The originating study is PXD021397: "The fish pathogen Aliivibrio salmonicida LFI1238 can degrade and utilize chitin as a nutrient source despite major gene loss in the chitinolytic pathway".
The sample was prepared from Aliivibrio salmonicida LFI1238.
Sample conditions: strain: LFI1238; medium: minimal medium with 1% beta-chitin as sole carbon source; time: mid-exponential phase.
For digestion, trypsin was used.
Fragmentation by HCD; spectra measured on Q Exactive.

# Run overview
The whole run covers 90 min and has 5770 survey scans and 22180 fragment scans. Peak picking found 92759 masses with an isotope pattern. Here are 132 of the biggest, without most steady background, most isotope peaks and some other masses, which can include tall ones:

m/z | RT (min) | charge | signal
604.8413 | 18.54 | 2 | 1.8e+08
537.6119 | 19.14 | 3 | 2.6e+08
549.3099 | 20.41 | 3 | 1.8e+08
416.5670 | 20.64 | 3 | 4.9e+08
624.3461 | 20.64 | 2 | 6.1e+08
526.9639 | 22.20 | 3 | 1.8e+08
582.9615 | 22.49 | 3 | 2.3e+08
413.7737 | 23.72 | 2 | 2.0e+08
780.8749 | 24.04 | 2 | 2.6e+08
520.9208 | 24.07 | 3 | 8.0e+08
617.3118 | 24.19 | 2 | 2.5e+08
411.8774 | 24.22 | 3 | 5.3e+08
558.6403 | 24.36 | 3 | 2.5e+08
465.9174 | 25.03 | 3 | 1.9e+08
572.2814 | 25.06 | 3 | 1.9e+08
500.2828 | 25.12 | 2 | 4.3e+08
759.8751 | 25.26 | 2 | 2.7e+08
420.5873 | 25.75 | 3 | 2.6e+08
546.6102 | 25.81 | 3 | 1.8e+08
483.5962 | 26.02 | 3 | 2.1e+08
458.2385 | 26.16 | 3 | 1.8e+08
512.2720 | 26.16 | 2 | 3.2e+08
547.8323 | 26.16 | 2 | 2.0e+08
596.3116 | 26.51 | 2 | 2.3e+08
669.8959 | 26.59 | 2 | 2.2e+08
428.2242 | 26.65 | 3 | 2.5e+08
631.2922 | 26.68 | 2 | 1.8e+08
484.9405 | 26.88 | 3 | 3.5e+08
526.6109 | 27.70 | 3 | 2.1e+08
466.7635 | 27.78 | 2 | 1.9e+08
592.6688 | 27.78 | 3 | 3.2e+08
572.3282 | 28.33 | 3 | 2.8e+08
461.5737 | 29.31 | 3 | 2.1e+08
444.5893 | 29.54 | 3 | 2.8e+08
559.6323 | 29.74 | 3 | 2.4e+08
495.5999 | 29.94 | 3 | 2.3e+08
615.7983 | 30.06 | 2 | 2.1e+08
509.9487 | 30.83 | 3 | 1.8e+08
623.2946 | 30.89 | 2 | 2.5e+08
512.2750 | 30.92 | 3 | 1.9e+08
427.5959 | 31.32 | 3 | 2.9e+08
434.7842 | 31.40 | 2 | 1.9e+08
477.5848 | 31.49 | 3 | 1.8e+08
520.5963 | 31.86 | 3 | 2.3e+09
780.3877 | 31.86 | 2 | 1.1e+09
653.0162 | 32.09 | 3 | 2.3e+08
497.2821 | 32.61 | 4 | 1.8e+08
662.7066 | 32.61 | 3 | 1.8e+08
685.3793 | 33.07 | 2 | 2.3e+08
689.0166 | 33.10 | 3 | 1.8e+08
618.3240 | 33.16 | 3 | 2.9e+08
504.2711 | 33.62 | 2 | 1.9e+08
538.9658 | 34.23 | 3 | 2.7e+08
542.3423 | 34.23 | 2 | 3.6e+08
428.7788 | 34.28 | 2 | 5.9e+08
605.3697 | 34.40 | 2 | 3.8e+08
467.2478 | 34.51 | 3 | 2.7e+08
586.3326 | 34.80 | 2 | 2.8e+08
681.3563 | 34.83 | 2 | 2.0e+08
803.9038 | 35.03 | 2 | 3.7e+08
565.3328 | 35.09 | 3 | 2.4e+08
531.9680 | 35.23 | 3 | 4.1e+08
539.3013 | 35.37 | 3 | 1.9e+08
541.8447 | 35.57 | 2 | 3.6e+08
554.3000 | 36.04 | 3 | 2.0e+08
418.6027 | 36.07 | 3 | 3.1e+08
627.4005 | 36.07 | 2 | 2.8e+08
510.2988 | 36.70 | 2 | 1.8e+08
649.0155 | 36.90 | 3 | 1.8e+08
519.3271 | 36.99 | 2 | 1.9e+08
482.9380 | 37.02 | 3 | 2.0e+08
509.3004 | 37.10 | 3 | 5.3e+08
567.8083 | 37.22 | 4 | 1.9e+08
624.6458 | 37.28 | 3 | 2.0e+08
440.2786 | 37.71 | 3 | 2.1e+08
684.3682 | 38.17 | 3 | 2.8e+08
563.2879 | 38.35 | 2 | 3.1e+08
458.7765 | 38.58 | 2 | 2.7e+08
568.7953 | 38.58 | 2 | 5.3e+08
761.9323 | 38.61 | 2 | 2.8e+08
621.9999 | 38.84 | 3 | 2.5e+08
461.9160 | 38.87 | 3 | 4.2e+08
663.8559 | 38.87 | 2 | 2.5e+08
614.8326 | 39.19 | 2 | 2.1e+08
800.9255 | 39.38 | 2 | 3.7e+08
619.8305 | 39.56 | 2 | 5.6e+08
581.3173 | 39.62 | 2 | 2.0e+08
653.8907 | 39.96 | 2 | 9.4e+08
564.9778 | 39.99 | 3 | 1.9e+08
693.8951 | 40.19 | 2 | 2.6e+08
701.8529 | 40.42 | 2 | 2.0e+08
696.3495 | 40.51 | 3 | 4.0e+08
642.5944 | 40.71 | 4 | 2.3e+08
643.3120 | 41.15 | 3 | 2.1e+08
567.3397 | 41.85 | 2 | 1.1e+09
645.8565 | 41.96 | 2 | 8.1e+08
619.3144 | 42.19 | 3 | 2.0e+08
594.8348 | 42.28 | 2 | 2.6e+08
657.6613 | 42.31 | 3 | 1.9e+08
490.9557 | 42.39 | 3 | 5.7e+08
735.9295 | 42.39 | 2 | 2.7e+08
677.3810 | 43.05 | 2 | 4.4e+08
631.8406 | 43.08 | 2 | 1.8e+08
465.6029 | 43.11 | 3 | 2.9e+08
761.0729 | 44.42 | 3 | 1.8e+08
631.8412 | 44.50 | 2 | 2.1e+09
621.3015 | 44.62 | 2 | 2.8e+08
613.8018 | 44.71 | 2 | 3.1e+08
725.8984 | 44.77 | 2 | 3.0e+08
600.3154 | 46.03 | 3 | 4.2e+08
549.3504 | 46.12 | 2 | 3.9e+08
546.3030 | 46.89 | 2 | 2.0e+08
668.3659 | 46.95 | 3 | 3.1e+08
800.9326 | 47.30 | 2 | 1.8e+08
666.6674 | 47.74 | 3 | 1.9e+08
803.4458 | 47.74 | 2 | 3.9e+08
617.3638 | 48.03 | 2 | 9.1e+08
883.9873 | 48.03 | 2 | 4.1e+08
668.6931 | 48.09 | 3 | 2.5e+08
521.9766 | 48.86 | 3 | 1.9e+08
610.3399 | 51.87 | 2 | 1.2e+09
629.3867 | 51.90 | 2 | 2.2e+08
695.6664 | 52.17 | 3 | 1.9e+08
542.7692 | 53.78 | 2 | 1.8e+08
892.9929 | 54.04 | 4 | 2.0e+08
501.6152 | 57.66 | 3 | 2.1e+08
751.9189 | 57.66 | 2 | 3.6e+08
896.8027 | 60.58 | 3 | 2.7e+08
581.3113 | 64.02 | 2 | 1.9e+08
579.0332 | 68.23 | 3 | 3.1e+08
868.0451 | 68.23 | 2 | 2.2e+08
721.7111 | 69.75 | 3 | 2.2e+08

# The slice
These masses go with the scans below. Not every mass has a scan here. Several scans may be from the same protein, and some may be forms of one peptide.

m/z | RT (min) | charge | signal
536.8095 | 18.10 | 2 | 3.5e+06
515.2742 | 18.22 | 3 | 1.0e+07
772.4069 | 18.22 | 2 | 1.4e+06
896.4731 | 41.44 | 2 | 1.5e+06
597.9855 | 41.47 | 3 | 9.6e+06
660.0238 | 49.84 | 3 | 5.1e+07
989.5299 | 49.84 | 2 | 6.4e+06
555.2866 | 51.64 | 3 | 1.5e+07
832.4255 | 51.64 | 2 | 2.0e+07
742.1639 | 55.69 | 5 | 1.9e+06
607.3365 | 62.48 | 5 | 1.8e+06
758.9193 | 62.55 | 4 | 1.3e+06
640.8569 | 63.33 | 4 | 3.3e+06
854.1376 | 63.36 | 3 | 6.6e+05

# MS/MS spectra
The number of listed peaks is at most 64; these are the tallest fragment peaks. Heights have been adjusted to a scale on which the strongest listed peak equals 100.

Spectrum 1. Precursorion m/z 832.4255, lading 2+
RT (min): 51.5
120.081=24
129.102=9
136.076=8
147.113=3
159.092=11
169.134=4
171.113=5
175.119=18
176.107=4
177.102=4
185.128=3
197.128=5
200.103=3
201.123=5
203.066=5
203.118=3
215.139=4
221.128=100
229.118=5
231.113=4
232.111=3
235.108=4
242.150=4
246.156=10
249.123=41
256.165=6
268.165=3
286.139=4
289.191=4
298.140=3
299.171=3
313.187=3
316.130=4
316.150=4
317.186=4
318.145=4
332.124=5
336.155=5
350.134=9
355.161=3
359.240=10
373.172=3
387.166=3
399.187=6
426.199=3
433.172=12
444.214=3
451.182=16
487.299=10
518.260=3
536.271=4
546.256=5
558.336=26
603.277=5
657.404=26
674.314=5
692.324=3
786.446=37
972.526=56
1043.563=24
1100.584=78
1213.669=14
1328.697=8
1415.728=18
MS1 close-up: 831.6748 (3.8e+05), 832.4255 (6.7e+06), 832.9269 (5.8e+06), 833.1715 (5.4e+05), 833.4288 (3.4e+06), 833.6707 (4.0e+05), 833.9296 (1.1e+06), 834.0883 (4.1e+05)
Peak labels: 175.119 y1, 246.156 y2, 359.240 y3, 487.299 y4, 558.336 y5, 657.404 y6, 786.446 y7, 972.526 y8, 1043.563 y9, 1100.584 y10, 1213.669 y11, 1328.697 y12, 1415.728 y13, 249.123 b2, 336.155 b3, 451.182 b4, 692.324 b7, 231.113 b2-H2O, 318.145 b3-H2O, 433.172 b4-H2O, 546.256 b5-H2O, 603.277 b6-H2O, 674.314 b7-H2O, 221.128 a2, 171.113 internal LG, 185.128 internal LA, 200.103 internal AQ, 201.123 internal DL-CO, 203.066 internal SD, 229.118 internal DL, 235.108 internal FS, 242.150 internal QL, 286.139 internal DLG, 298.140 internal SDL-H2O, 299.171 internal VAQ, 313.187 internal AQL, 316.130 internal WE, 316.150 internal SDL, 332.124 internal FSD-H2O, 350.134 internal FSD, 373.172 internal SDLG, 387.166 internal AWE, 120.081 immonium F, 159.092 immonium W
Best hit: TFSDLGAWEVAQLAR (confidence 99%)

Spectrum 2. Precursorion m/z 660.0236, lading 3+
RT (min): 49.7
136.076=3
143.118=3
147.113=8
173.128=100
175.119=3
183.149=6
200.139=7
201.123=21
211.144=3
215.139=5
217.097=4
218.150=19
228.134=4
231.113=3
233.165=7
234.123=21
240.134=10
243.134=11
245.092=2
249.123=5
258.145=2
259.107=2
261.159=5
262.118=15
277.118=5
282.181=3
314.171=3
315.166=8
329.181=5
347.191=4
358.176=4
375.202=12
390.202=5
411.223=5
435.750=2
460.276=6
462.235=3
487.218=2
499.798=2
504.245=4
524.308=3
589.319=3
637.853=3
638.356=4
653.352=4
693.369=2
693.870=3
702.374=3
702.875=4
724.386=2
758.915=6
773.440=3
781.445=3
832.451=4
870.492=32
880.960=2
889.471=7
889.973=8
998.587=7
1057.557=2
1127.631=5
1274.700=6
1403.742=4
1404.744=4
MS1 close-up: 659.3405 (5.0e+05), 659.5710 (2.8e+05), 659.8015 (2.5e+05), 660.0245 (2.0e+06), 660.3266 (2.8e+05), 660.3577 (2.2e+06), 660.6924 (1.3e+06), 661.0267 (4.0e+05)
Peak labels: 147.113 y1, 218.150 y2, 347.191 y3, 460.276 y4, 589.319 y5, 773.440 y7, 870.492 y8, 435.750 y8 2+, 998.587 y9, 499.798 y9 2+, 1127.631 y10, 1274.700 y11, 637.853 y11 2+, 1403.742 y12, 702.374 y12 2+, 758.915 y13 2+, 832.451 y14 2+, 889.471 y15 2+, 201.123 b2, 315.166 b3, 462.235 b4, 880.960 b15 2+, 200.139 y2-H2O, 329.181 y3-H2O, 693.369 y12-H2O 2+, 173.128 a2, 183.149 internal PI-CO, 211.144 internal PI, 215.139 internal LE-CO, 228.134 internal LN, 233.165 internal FL-CO, 234.123 internal NF-CO, 240.134 internal EK-H2O, 243.134 internal LE, 249.123 internal EF-CO, 258.145 internal EK, 259.107 internal EF-H2O, 261.159 internal FL, 262.118 internal NF, 277.118 internal EF, 282.181 internal PIA, 314.171 internal IAE, 375.202 internal LNF, 390.202 internal FLE, 411.223 internal PIAE, 504.245 internal NFLE, 524.308 internal PIAEL, 653.352 internal PIAELE, 638.356 y11 2+ M+1, 693.870 y12-H2O 2+ M+1, 702.875 y12 2+ M+1, 889.973 y15 2+ M+1, 1404.744 y12 M+1
Best hit: SLNFLEFEKPIAELEAK (confidence 99%)

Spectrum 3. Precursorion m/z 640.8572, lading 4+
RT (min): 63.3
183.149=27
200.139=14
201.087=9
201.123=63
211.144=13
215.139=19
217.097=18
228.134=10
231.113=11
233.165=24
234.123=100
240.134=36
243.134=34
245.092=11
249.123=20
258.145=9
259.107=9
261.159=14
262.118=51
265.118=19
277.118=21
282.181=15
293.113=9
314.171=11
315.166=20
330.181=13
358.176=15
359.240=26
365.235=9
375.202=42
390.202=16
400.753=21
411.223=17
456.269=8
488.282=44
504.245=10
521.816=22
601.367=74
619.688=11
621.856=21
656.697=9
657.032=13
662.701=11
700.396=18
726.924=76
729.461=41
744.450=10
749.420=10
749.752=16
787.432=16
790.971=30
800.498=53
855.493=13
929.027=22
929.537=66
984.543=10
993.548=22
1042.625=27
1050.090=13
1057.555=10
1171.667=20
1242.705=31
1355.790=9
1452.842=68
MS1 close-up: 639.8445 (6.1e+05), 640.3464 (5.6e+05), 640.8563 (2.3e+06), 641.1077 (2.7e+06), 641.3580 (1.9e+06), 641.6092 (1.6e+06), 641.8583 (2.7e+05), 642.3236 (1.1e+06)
Compared with scan 2, the neutral mass is about 582.35 Da heavier. Shared peaks include that scan's b2 and b3. Shifted by that mass: that scan's y1 to 729.461 (y6 here), y2 to 800.498 (y7 here), y3 to 929.537 (y8 here), y4 to 1042.625 (y9 here), y5 to 1171.667 (y10 here).
Peak labels: 359.240 y3, 488.282 y4, 601.367 y5, 729.461 y6, 365.235 y6 2+, 800.498 y7, 400.753 y7 2+, 929.537 y8, 1042.625 y9, 521.816 y9 2+, 1171.667 y10, 1242.705 y11, 621.856 y11 2+, 1355.790 y12, 1452.842 y13, 726.924 y13 2+, 790.971 y14 2+, 855.493 y15 2+, 929.027 y16 2+, 619.688 y16 3+, 993.548 y17 2+, 662.701 y17 3+, 1050.090 y18 2+, 700.396 y18 3+, 749.420 y19 3+, 787.432 y20 3+, 201.123 b2, 315.166 b3, 456.269 y8-H2O 2+, 984.543 y17-H2O 2+, 183.149 internal PI-CO, 200.139 internal AK, 201.087 internal AE, 211.144 internal PI, 215.139 internal LE-CO, 228.134 internal LN, 233.165 internal FL-CO, 234.123 internal NF-CO, 240.134 internal EK-H2O, 243.134 internal LE, 249.123 internal EF-CO, 258.145 internal EK, 259.107 internal EF-H2O, 261.159 internal FL, 262.118 internal NF, 277.118 internal EF, 282.181 internal PIA, 314.171 internal IAE, 375.202 internal LNF, 390.202 internal FLE, 411.223 internal PIAE, 504.245 internal NFLE, 749.752 y19 3+ M+1
Best hit: SLNFLEFEKPIAELEAKIEALR (confidence 99%)

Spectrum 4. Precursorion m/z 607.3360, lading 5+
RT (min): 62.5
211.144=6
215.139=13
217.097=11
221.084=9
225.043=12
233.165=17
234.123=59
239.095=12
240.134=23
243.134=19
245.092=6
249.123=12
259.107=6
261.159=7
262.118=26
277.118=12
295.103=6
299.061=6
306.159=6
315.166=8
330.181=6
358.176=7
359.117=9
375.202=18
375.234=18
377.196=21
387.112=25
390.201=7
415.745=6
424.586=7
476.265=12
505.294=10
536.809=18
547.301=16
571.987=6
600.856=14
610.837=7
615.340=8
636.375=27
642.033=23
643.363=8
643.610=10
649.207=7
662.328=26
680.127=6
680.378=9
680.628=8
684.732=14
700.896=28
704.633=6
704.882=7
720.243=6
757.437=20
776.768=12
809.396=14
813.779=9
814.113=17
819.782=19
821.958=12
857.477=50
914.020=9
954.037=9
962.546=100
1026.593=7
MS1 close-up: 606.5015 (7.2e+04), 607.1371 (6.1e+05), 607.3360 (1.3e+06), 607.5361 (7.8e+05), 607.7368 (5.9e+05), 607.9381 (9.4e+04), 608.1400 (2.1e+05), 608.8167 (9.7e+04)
Peak labels: 375.234 y3, 415.745 y7 2+, 536.809 y9 2+, 600.856 y10 2+, 636.375 y11 2+, 424.586 y11 3+, 700.896 y12 2+, 757.437 y13 2+, 505.294 y13 3+, 821.958 y14 2+, 857.477 y15 2+, 571.987 y15 3+, 914.020 y16 2+, 962.546 y17 2+, 642.033 y17 3+, 1026.593 y18 2+, 684.732 y18 3+, 776.768 y20 3+, 819.782 y21 3+, 315.166 b3, 954.037 y17-NH3 2+, 211.144 internal PI, 215.139 internal LE-CO, 233.165 internal FL-CO, 234.123 internal NF-CO, 243.134 internal LE, 249.123 internal EF-CO, 259.107 internal EF-H2O, 261.159 internal FL, 262.118 internal NF, 277.118 internal EF, 375.202 internal LNF, 390.201 internal FLE
Best hit: SLNFLEFEKPIAELEAKIEALRDISR as its M+1 isotope (confidence 99%)

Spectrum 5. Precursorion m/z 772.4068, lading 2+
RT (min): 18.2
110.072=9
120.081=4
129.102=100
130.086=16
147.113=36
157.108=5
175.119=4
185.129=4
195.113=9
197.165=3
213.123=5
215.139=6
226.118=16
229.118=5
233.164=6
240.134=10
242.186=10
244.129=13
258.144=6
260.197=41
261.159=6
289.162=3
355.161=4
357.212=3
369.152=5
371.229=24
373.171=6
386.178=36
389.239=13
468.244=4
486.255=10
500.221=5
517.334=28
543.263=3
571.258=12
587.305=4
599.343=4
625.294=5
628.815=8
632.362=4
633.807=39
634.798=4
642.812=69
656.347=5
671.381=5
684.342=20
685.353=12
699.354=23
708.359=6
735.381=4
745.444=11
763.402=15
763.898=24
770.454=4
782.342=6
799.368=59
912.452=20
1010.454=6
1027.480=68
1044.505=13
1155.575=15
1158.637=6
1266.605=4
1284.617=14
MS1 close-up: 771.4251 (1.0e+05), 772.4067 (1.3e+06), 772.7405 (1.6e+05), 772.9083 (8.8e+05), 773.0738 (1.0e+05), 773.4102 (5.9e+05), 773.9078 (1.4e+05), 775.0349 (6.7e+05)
Peak labels: 147.113 y1, 260.197 y2, 389.239 y3, 517.334 y4, 632.362 y5, 745.444 y6, 1158.637 y10, 386.178 b4, 500.221 b5, 571.258 b6, 684.342 b7, 799.368 b8, 912.452 b9, 1027.480 b10, 1155.575 b11, 1284.617 b12, 642.812 b12 2+, 699.354 b13 2+, 129.102 y1-H2O, 130.086 y1-NH3, 242.186 y2-H2O, 371.229 y3-H2O, 685.353 y13-H2O 2+, 369.152 b4-NH3, 782.342 b8-NH3, 1010.454 b10-NH3, 1266.605 b12-H2O, 633.807 b12-H2O 2+, 543.263 a6, 656.347 a7, 763.402 p-H2O 2+, 763.898 p-NH3 2+, 185.129 internal AL, 229.118 internal LD, 240.134 internal KE-H2O, 244.129 internal DK, 258.144 internal KE, 355.161 internal DKE-H2O, 357.212 internal LDK, 373.171 internal DKE, 486.255 internal LDKE
Best hit: RGGDNALDLDKEIK (confidence 99%)

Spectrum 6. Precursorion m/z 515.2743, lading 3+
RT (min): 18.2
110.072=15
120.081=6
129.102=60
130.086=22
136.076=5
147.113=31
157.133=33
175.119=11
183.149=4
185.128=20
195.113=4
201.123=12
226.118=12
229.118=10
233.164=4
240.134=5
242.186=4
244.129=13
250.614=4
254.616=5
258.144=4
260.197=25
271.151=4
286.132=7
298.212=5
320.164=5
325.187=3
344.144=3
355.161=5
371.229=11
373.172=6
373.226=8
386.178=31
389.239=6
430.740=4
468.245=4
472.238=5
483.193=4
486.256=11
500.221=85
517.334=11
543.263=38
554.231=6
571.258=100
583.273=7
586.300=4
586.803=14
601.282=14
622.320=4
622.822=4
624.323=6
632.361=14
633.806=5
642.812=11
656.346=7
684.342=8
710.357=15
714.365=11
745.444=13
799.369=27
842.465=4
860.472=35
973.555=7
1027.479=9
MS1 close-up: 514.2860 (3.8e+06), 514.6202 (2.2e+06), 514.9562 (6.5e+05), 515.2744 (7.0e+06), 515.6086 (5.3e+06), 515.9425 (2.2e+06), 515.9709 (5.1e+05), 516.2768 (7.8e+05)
Same neutral mass as scan 5, at another charge and at about the same time. Recurring here: scan 5's b10, b12 2+, y1, y2, y3, y4, y5 and y6.
Peak labels: 147.113 y1, 260.197 y2, 389.239 y3, 517.334 y4, 632.361 y5, 745.444 y6, 373.226 y6 2+, 860.472 y7, 430.740 y7 2+, 973.555 y8, 271.151 b3, 386.178 b4, 500.221 b5, 250.614 b5 2+, 571.258 b6, 286.132 b6 2+, 684.342 b7, 799.369 b8, 1027.479 b10, 642.812 b12 2+, 129.102 y1-H2O, 130.086 y1-NH3, 242.186 y2-H2O, 371.229 y3-H2O, 842.465 y7-H2O, 483.193 b5-NH3, 554.231 b6-NH3, 633.806 b12-H2O 2+, 543.263 a6, 656.346 a7, 157.133 internal AL-CO, 185.128 internal AL, 201.123 internal LD-CO, 229.118 internal LD, 240.134 internal KE-H2O, 244.129 internal DK, 258.144 internal KE, 344.144 internal DLD, 355.161 internal DKE-H2O, 373.172 internal DKE, 472.238 internal DLDK, 486.256 internal LDKE
Best hit: RGGDNALDLDKEIK (confidence 99%)

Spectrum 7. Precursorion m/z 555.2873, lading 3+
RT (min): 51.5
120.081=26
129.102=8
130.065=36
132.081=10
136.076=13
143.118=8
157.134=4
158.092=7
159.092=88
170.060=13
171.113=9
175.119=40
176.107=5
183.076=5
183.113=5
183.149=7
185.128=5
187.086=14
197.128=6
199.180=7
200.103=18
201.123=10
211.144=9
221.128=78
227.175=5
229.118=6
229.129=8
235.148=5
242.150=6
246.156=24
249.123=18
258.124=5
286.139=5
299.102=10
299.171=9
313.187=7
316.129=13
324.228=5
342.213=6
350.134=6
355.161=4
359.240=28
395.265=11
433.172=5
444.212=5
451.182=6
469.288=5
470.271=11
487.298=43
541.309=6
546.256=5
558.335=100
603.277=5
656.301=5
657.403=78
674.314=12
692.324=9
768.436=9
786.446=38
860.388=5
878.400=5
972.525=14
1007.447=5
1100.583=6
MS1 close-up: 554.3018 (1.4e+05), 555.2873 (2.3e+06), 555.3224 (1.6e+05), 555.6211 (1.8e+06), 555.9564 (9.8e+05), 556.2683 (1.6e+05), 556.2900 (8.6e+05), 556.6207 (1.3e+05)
The same neutral mass as scan 1, at another charge and at about the same time. The peaks in common include that scan's y2, y3, y4, y5, y6, y7, y8 and y10.
Peak labels: 175.119 y1, 246.156 y2, 359.240 y3, 487.298 y4, 558.335 y5, 657.403 y6, 786.446 y7, 972.525 y8, 1100.583 y10, 249.123 b2, 451.182 b4, 692.324 b7, 878.400 b8, 1007.447 b9, 158.092 y1-NH3, 229.129 y2-NH3, 342.213 y3-NH3, 469.288 y4-H2O, 470.271 y4-NH3, 541.309 y5-NH3, 768.436 y7-H2O, 433.172 b4-H2O, 546.256 b5-H2O, 603.277 b6-H2O, 674.314 b7-H2O, 860.388 b8-H2O, 221.128 a2, 143.118 internal LG-CO, 157.134 internal LA-CO, 171.113 internal LG, 185.128 internal LA, 200.103 internal AQ, 201.123 internal DL-CO, 229.118 internal DL, 242.150 internal QL, 258.124 internal AW, 286.139 internal DLG, 299.171 internal VAQ, 313.187 internal AQL, 316.129 internal WE, 350.134 internal FSD, 120.081 immonium F, 159.092 immonium W
Best hit: TFSDLGAWEVAQLAR (confidence 99%)

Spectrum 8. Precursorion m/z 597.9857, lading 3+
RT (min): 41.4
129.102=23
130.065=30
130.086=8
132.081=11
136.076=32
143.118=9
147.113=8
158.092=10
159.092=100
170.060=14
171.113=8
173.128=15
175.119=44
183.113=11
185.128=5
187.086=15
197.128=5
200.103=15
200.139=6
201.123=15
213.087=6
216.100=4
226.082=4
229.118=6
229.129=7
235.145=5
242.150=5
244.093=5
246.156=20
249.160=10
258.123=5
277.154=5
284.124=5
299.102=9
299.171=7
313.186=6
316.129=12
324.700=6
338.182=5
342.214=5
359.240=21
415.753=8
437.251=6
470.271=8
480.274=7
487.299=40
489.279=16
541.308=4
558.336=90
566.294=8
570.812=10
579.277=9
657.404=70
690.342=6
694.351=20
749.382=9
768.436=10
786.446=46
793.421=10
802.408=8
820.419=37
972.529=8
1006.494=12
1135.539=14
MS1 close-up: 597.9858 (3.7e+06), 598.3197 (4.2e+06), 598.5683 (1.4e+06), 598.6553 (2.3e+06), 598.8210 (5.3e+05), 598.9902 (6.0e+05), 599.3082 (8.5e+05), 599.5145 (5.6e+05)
Against scan 7, the neutral mass is about 128.10 Da heavier. The peaks in common include scan 7's y1, y2, y3, y4, y5, y6, y7 and y8. Shifted by that mass: scan 7's b4 to 579.277 (b5 here), b7 to 820.419 (b8 here), b8 to 1006.494 (b9 here), b9 to 1135.539 (b10 here).
Peak labels: 175.119 y1, 246.156 y2, 359.240 y3, 487.299 y4, 558.336 y5, 657.404 y6, 786.446 y7, 972.529 y8, 579.277 b5, 749.382 b7, 820.419 b8, 1006.494 b9, 1135.539 b10, 158.092 y1-NH3, 229.129 y2-NH3, 342.214 y3-NH3, 470.271 y4-NH3, 541.308 y5-NH3, 768.436 y7-H2O, 802.408 b8-H2O, 143.118 internal LG-CO, 171.113 internal LG, 185.128 internal LA, 200.103 internal AQ, 201.123 internal DL-CO, 229.118 internal DL, 242.150 internal QL, 258.123 internal AW, 299.171 internal VAQ, 313.186 internal AQL, 316.129 internal WE, 159.092 immonium W
Best hit: KTFSDLGAWEVAQLAR (confidence 99%)

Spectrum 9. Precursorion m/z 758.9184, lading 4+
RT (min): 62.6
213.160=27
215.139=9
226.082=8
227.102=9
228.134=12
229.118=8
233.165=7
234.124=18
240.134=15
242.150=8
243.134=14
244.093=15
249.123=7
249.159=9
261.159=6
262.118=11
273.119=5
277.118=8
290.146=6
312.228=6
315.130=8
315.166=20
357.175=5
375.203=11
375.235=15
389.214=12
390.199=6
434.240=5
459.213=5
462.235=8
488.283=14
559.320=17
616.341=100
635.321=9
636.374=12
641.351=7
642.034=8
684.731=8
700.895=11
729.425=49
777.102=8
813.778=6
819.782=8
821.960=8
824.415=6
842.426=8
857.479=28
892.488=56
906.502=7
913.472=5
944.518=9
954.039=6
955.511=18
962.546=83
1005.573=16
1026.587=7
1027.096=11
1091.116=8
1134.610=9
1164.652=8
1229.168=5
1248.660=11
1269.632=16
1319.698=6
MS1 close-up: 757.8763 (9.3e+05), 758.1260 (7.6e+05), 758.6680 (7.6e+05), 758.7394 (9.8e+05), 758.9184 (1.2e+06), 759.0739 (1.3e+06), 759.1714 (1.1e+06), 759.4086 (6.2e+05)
Peak labels: 375.235 y3, 636.374 y11 2+, 700.895 y12 2+, 821.960 y14 2+, 857.479 y15 2+, 962.546 y17 2+, 642.034 y17 3+, 1026.587 y18 2+, 684.731 y18 3+, 1091.116 y19 2+, 1164.652 y20 2+, 1229.168 y21 2+, 819.782 y21 3+, 906.502 y23 3+, 944.518 y24 3+, 315.166 b3, 462.235 b4, 954.039 y17-NH3 2+, 434.240 a4, 375.203 internal LNF, 390.199 internal FLE, 1027.096 y18 2+ M+1
Best hit: SLNFLEFEKPIAELEAKIEALRDISR as its M+1 isotope (confidence 99%)

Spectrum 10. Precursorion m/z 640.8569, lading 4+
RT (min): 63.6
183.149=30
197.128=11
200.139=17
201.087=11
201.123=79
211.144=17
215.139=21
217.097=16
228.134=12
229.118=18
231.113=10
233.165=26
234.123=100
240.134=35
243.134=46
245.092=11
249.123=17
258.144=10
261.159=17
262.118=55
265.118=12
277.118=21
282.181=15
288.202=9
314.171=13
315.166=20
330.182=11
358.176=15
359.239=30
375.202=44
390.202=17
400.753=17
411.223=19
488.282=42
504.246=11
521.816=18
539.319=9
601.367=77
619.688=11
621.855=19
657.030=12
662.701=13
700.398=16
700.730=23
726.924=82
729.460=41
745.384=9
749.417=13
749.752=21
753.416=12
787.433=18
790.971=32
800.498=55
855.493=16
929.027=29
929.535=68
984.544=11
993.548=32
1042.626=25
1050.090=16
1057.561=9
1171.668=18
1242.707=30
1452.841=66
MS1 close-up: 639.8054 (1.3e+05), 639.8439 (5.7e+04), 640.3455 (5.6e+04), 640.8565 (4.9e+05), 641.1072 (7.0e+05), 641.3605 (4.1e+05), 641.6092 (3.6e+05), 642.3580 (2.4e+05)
The same precursor as scan 3 and at about the same time. The peaks in common include that scan's y16 2+, y16 3+, y17 2+, y17 3+, y18 2+, y18 3+, y19 3+ and y20 3+.
Peak labels: 288.202 y2, 359.239 y3, 488.282 y4, 601.367 y5, 729.460 y6, 800.498 y7, 400.753 y7 2+, 929.535 y8, 1042.626 y9, 521.816 y9 2+, 1171.668 y10, 1242.707 y11, 621.855 y11 2+, 1452.841 y13, 726.924 y13 2+, 790.971 y14 2+, 855.493 y15 2+, 929.027 y16 2+, 619.688 y16 3+, 993.548 y17 2+, 662.701 y17 3+, 1050.090 y18 2+, 700.398 y18 3+, 749.417 y19 3+, 787.433 y20 3+, 201.123 b2, 315.166 b3, 984.544 y17-H2O 2+, 183.149 internal PI-CO, 200.139 internal AK, 201.087 internal AE, 211.144 internal PI, 215.139 internal LE-CO, 228.134 internal LN, 233.165 internal FL-CO, 234.123 internal NF-CO, 240.134 internal EK-H2O, 243.134 internal LE, 249.123 internal EF-CO, 258.144 internal EK, 261.159 internal FL, 262.118 internal NF, 277.118 internal EF, 282.181 internal PIA, 314.171 internal IAE, 375.202 internal LNF, 390.202 internal FLE, 411.223 internal PIAE, 504.246 internal NFLE, 700.730 y18 3+ M+1, 749.752 y19 3+ M+1
Best hit: SLNFLEFEKPIAELEAKIEALR (confidence 99%)

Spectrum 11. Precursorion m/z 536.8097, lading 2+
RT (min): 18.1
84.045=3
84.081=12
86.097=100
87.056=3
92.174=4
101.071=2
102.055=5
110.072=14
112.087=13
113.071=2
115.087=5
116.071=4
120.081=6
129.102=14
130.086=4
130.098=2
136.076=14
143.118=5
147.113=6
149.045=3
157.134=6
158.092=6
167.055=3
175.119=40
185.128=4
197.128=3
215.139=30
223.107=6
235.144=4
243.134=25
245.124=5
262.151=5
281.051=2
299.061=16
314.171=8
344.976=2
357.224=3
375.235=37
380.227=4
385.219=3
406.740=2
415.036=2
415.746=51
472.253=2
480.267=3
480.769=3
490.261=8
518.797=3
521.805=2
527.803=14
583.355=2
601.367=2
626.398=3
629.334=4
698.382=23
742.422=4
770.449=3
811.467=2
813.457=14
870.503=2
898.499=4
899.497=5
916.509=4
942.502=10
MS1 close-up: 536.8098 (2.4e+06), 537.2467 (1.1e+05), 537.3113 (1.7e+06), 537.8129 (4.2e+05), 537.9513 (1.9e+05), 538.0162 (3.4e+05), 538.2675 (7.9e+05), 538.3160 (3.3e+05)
Peak labels: 175.119 y1, 262.151 y2, 375.235 y3, 490.261 y4, 380.227 y6 2+, 415.746 y7 2+, 480.267 y8 2+, 243.134 b2, 314.171 b3, 583.355 b5, 698.382 b6, 811.467 b7, 898.499 b8, 158.092 y1-NH3, 245.124 y2-NH3, 357.224 y3-H2O, 472.253 y4-H2O, 629.334 y5-NH3, 742.422 y6-NH3, 813.457 y7-NH3, 406.740 y7-H2O 2+, 942.502 y8-NH3, 215.139 a2, 870.503 a8, 527.803 p-H2O 2+, 157.134 internal AL-CO, 185.128 internal AL, 385.219 internal LRD, 84.045 immonium E-H2O, 86.097 immonium L/I, 102.055 immonium E, 112.087 immonium R-NH3, 480.769 y8 2+ M+1, 899.497 b8 M+1
Best hit: IEALRDISR (confidence 99%)

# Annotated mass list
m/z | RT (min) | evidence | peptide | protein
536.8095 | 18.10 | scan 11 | IEALRDISR | accA
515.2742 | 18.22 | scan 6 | RGGDNALDLDKEIK | accA
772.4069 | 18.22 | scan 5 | RGGDNALDLDKEIK | accA
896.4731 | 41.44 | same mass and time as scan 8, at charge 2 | KTFSDLGAWEVAQLAR | accA
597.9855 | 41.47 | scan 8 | KTFSDLGAWEVAQLAR | accA
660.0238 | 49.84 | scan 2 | SLNFLEFEKPIAELEAK | accA
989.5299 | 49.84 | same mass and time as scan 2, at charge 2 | SLNFLEFEKPIAELEAK | accA
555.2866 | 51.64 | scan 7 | TFSDLGAWEVAQLAR | accA
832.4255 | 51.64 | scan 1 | TFSDLGAWEVAQLAR | accA
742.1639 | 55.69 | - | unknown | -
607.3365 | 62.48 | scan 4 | SLNFLEFEKPIAELEAKIEALRDISR as its M+1 isotope | accA
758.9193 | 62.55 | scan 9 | SLNFLEFEKPIAELEAKIEALRDISR as its M+1 isotope | accA
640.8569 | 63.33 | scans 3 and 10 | SLNFLEFEKPIAELEAKIEALR | accA
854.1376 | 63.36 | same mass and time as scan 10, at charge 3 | SLNFLEFEKPIAELEAKIEALR | accA

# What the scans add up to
- Scans 1, 2, 3, 4, 5, 6, 7, 8, 9, 10 and 11: 7 peptides of Acetyl-coenzyme A carboxylase carboxyl transferase subunit alpha (accA, B6EJW4). These scans cover residues 2-41 and 53-68 of its 319 residues.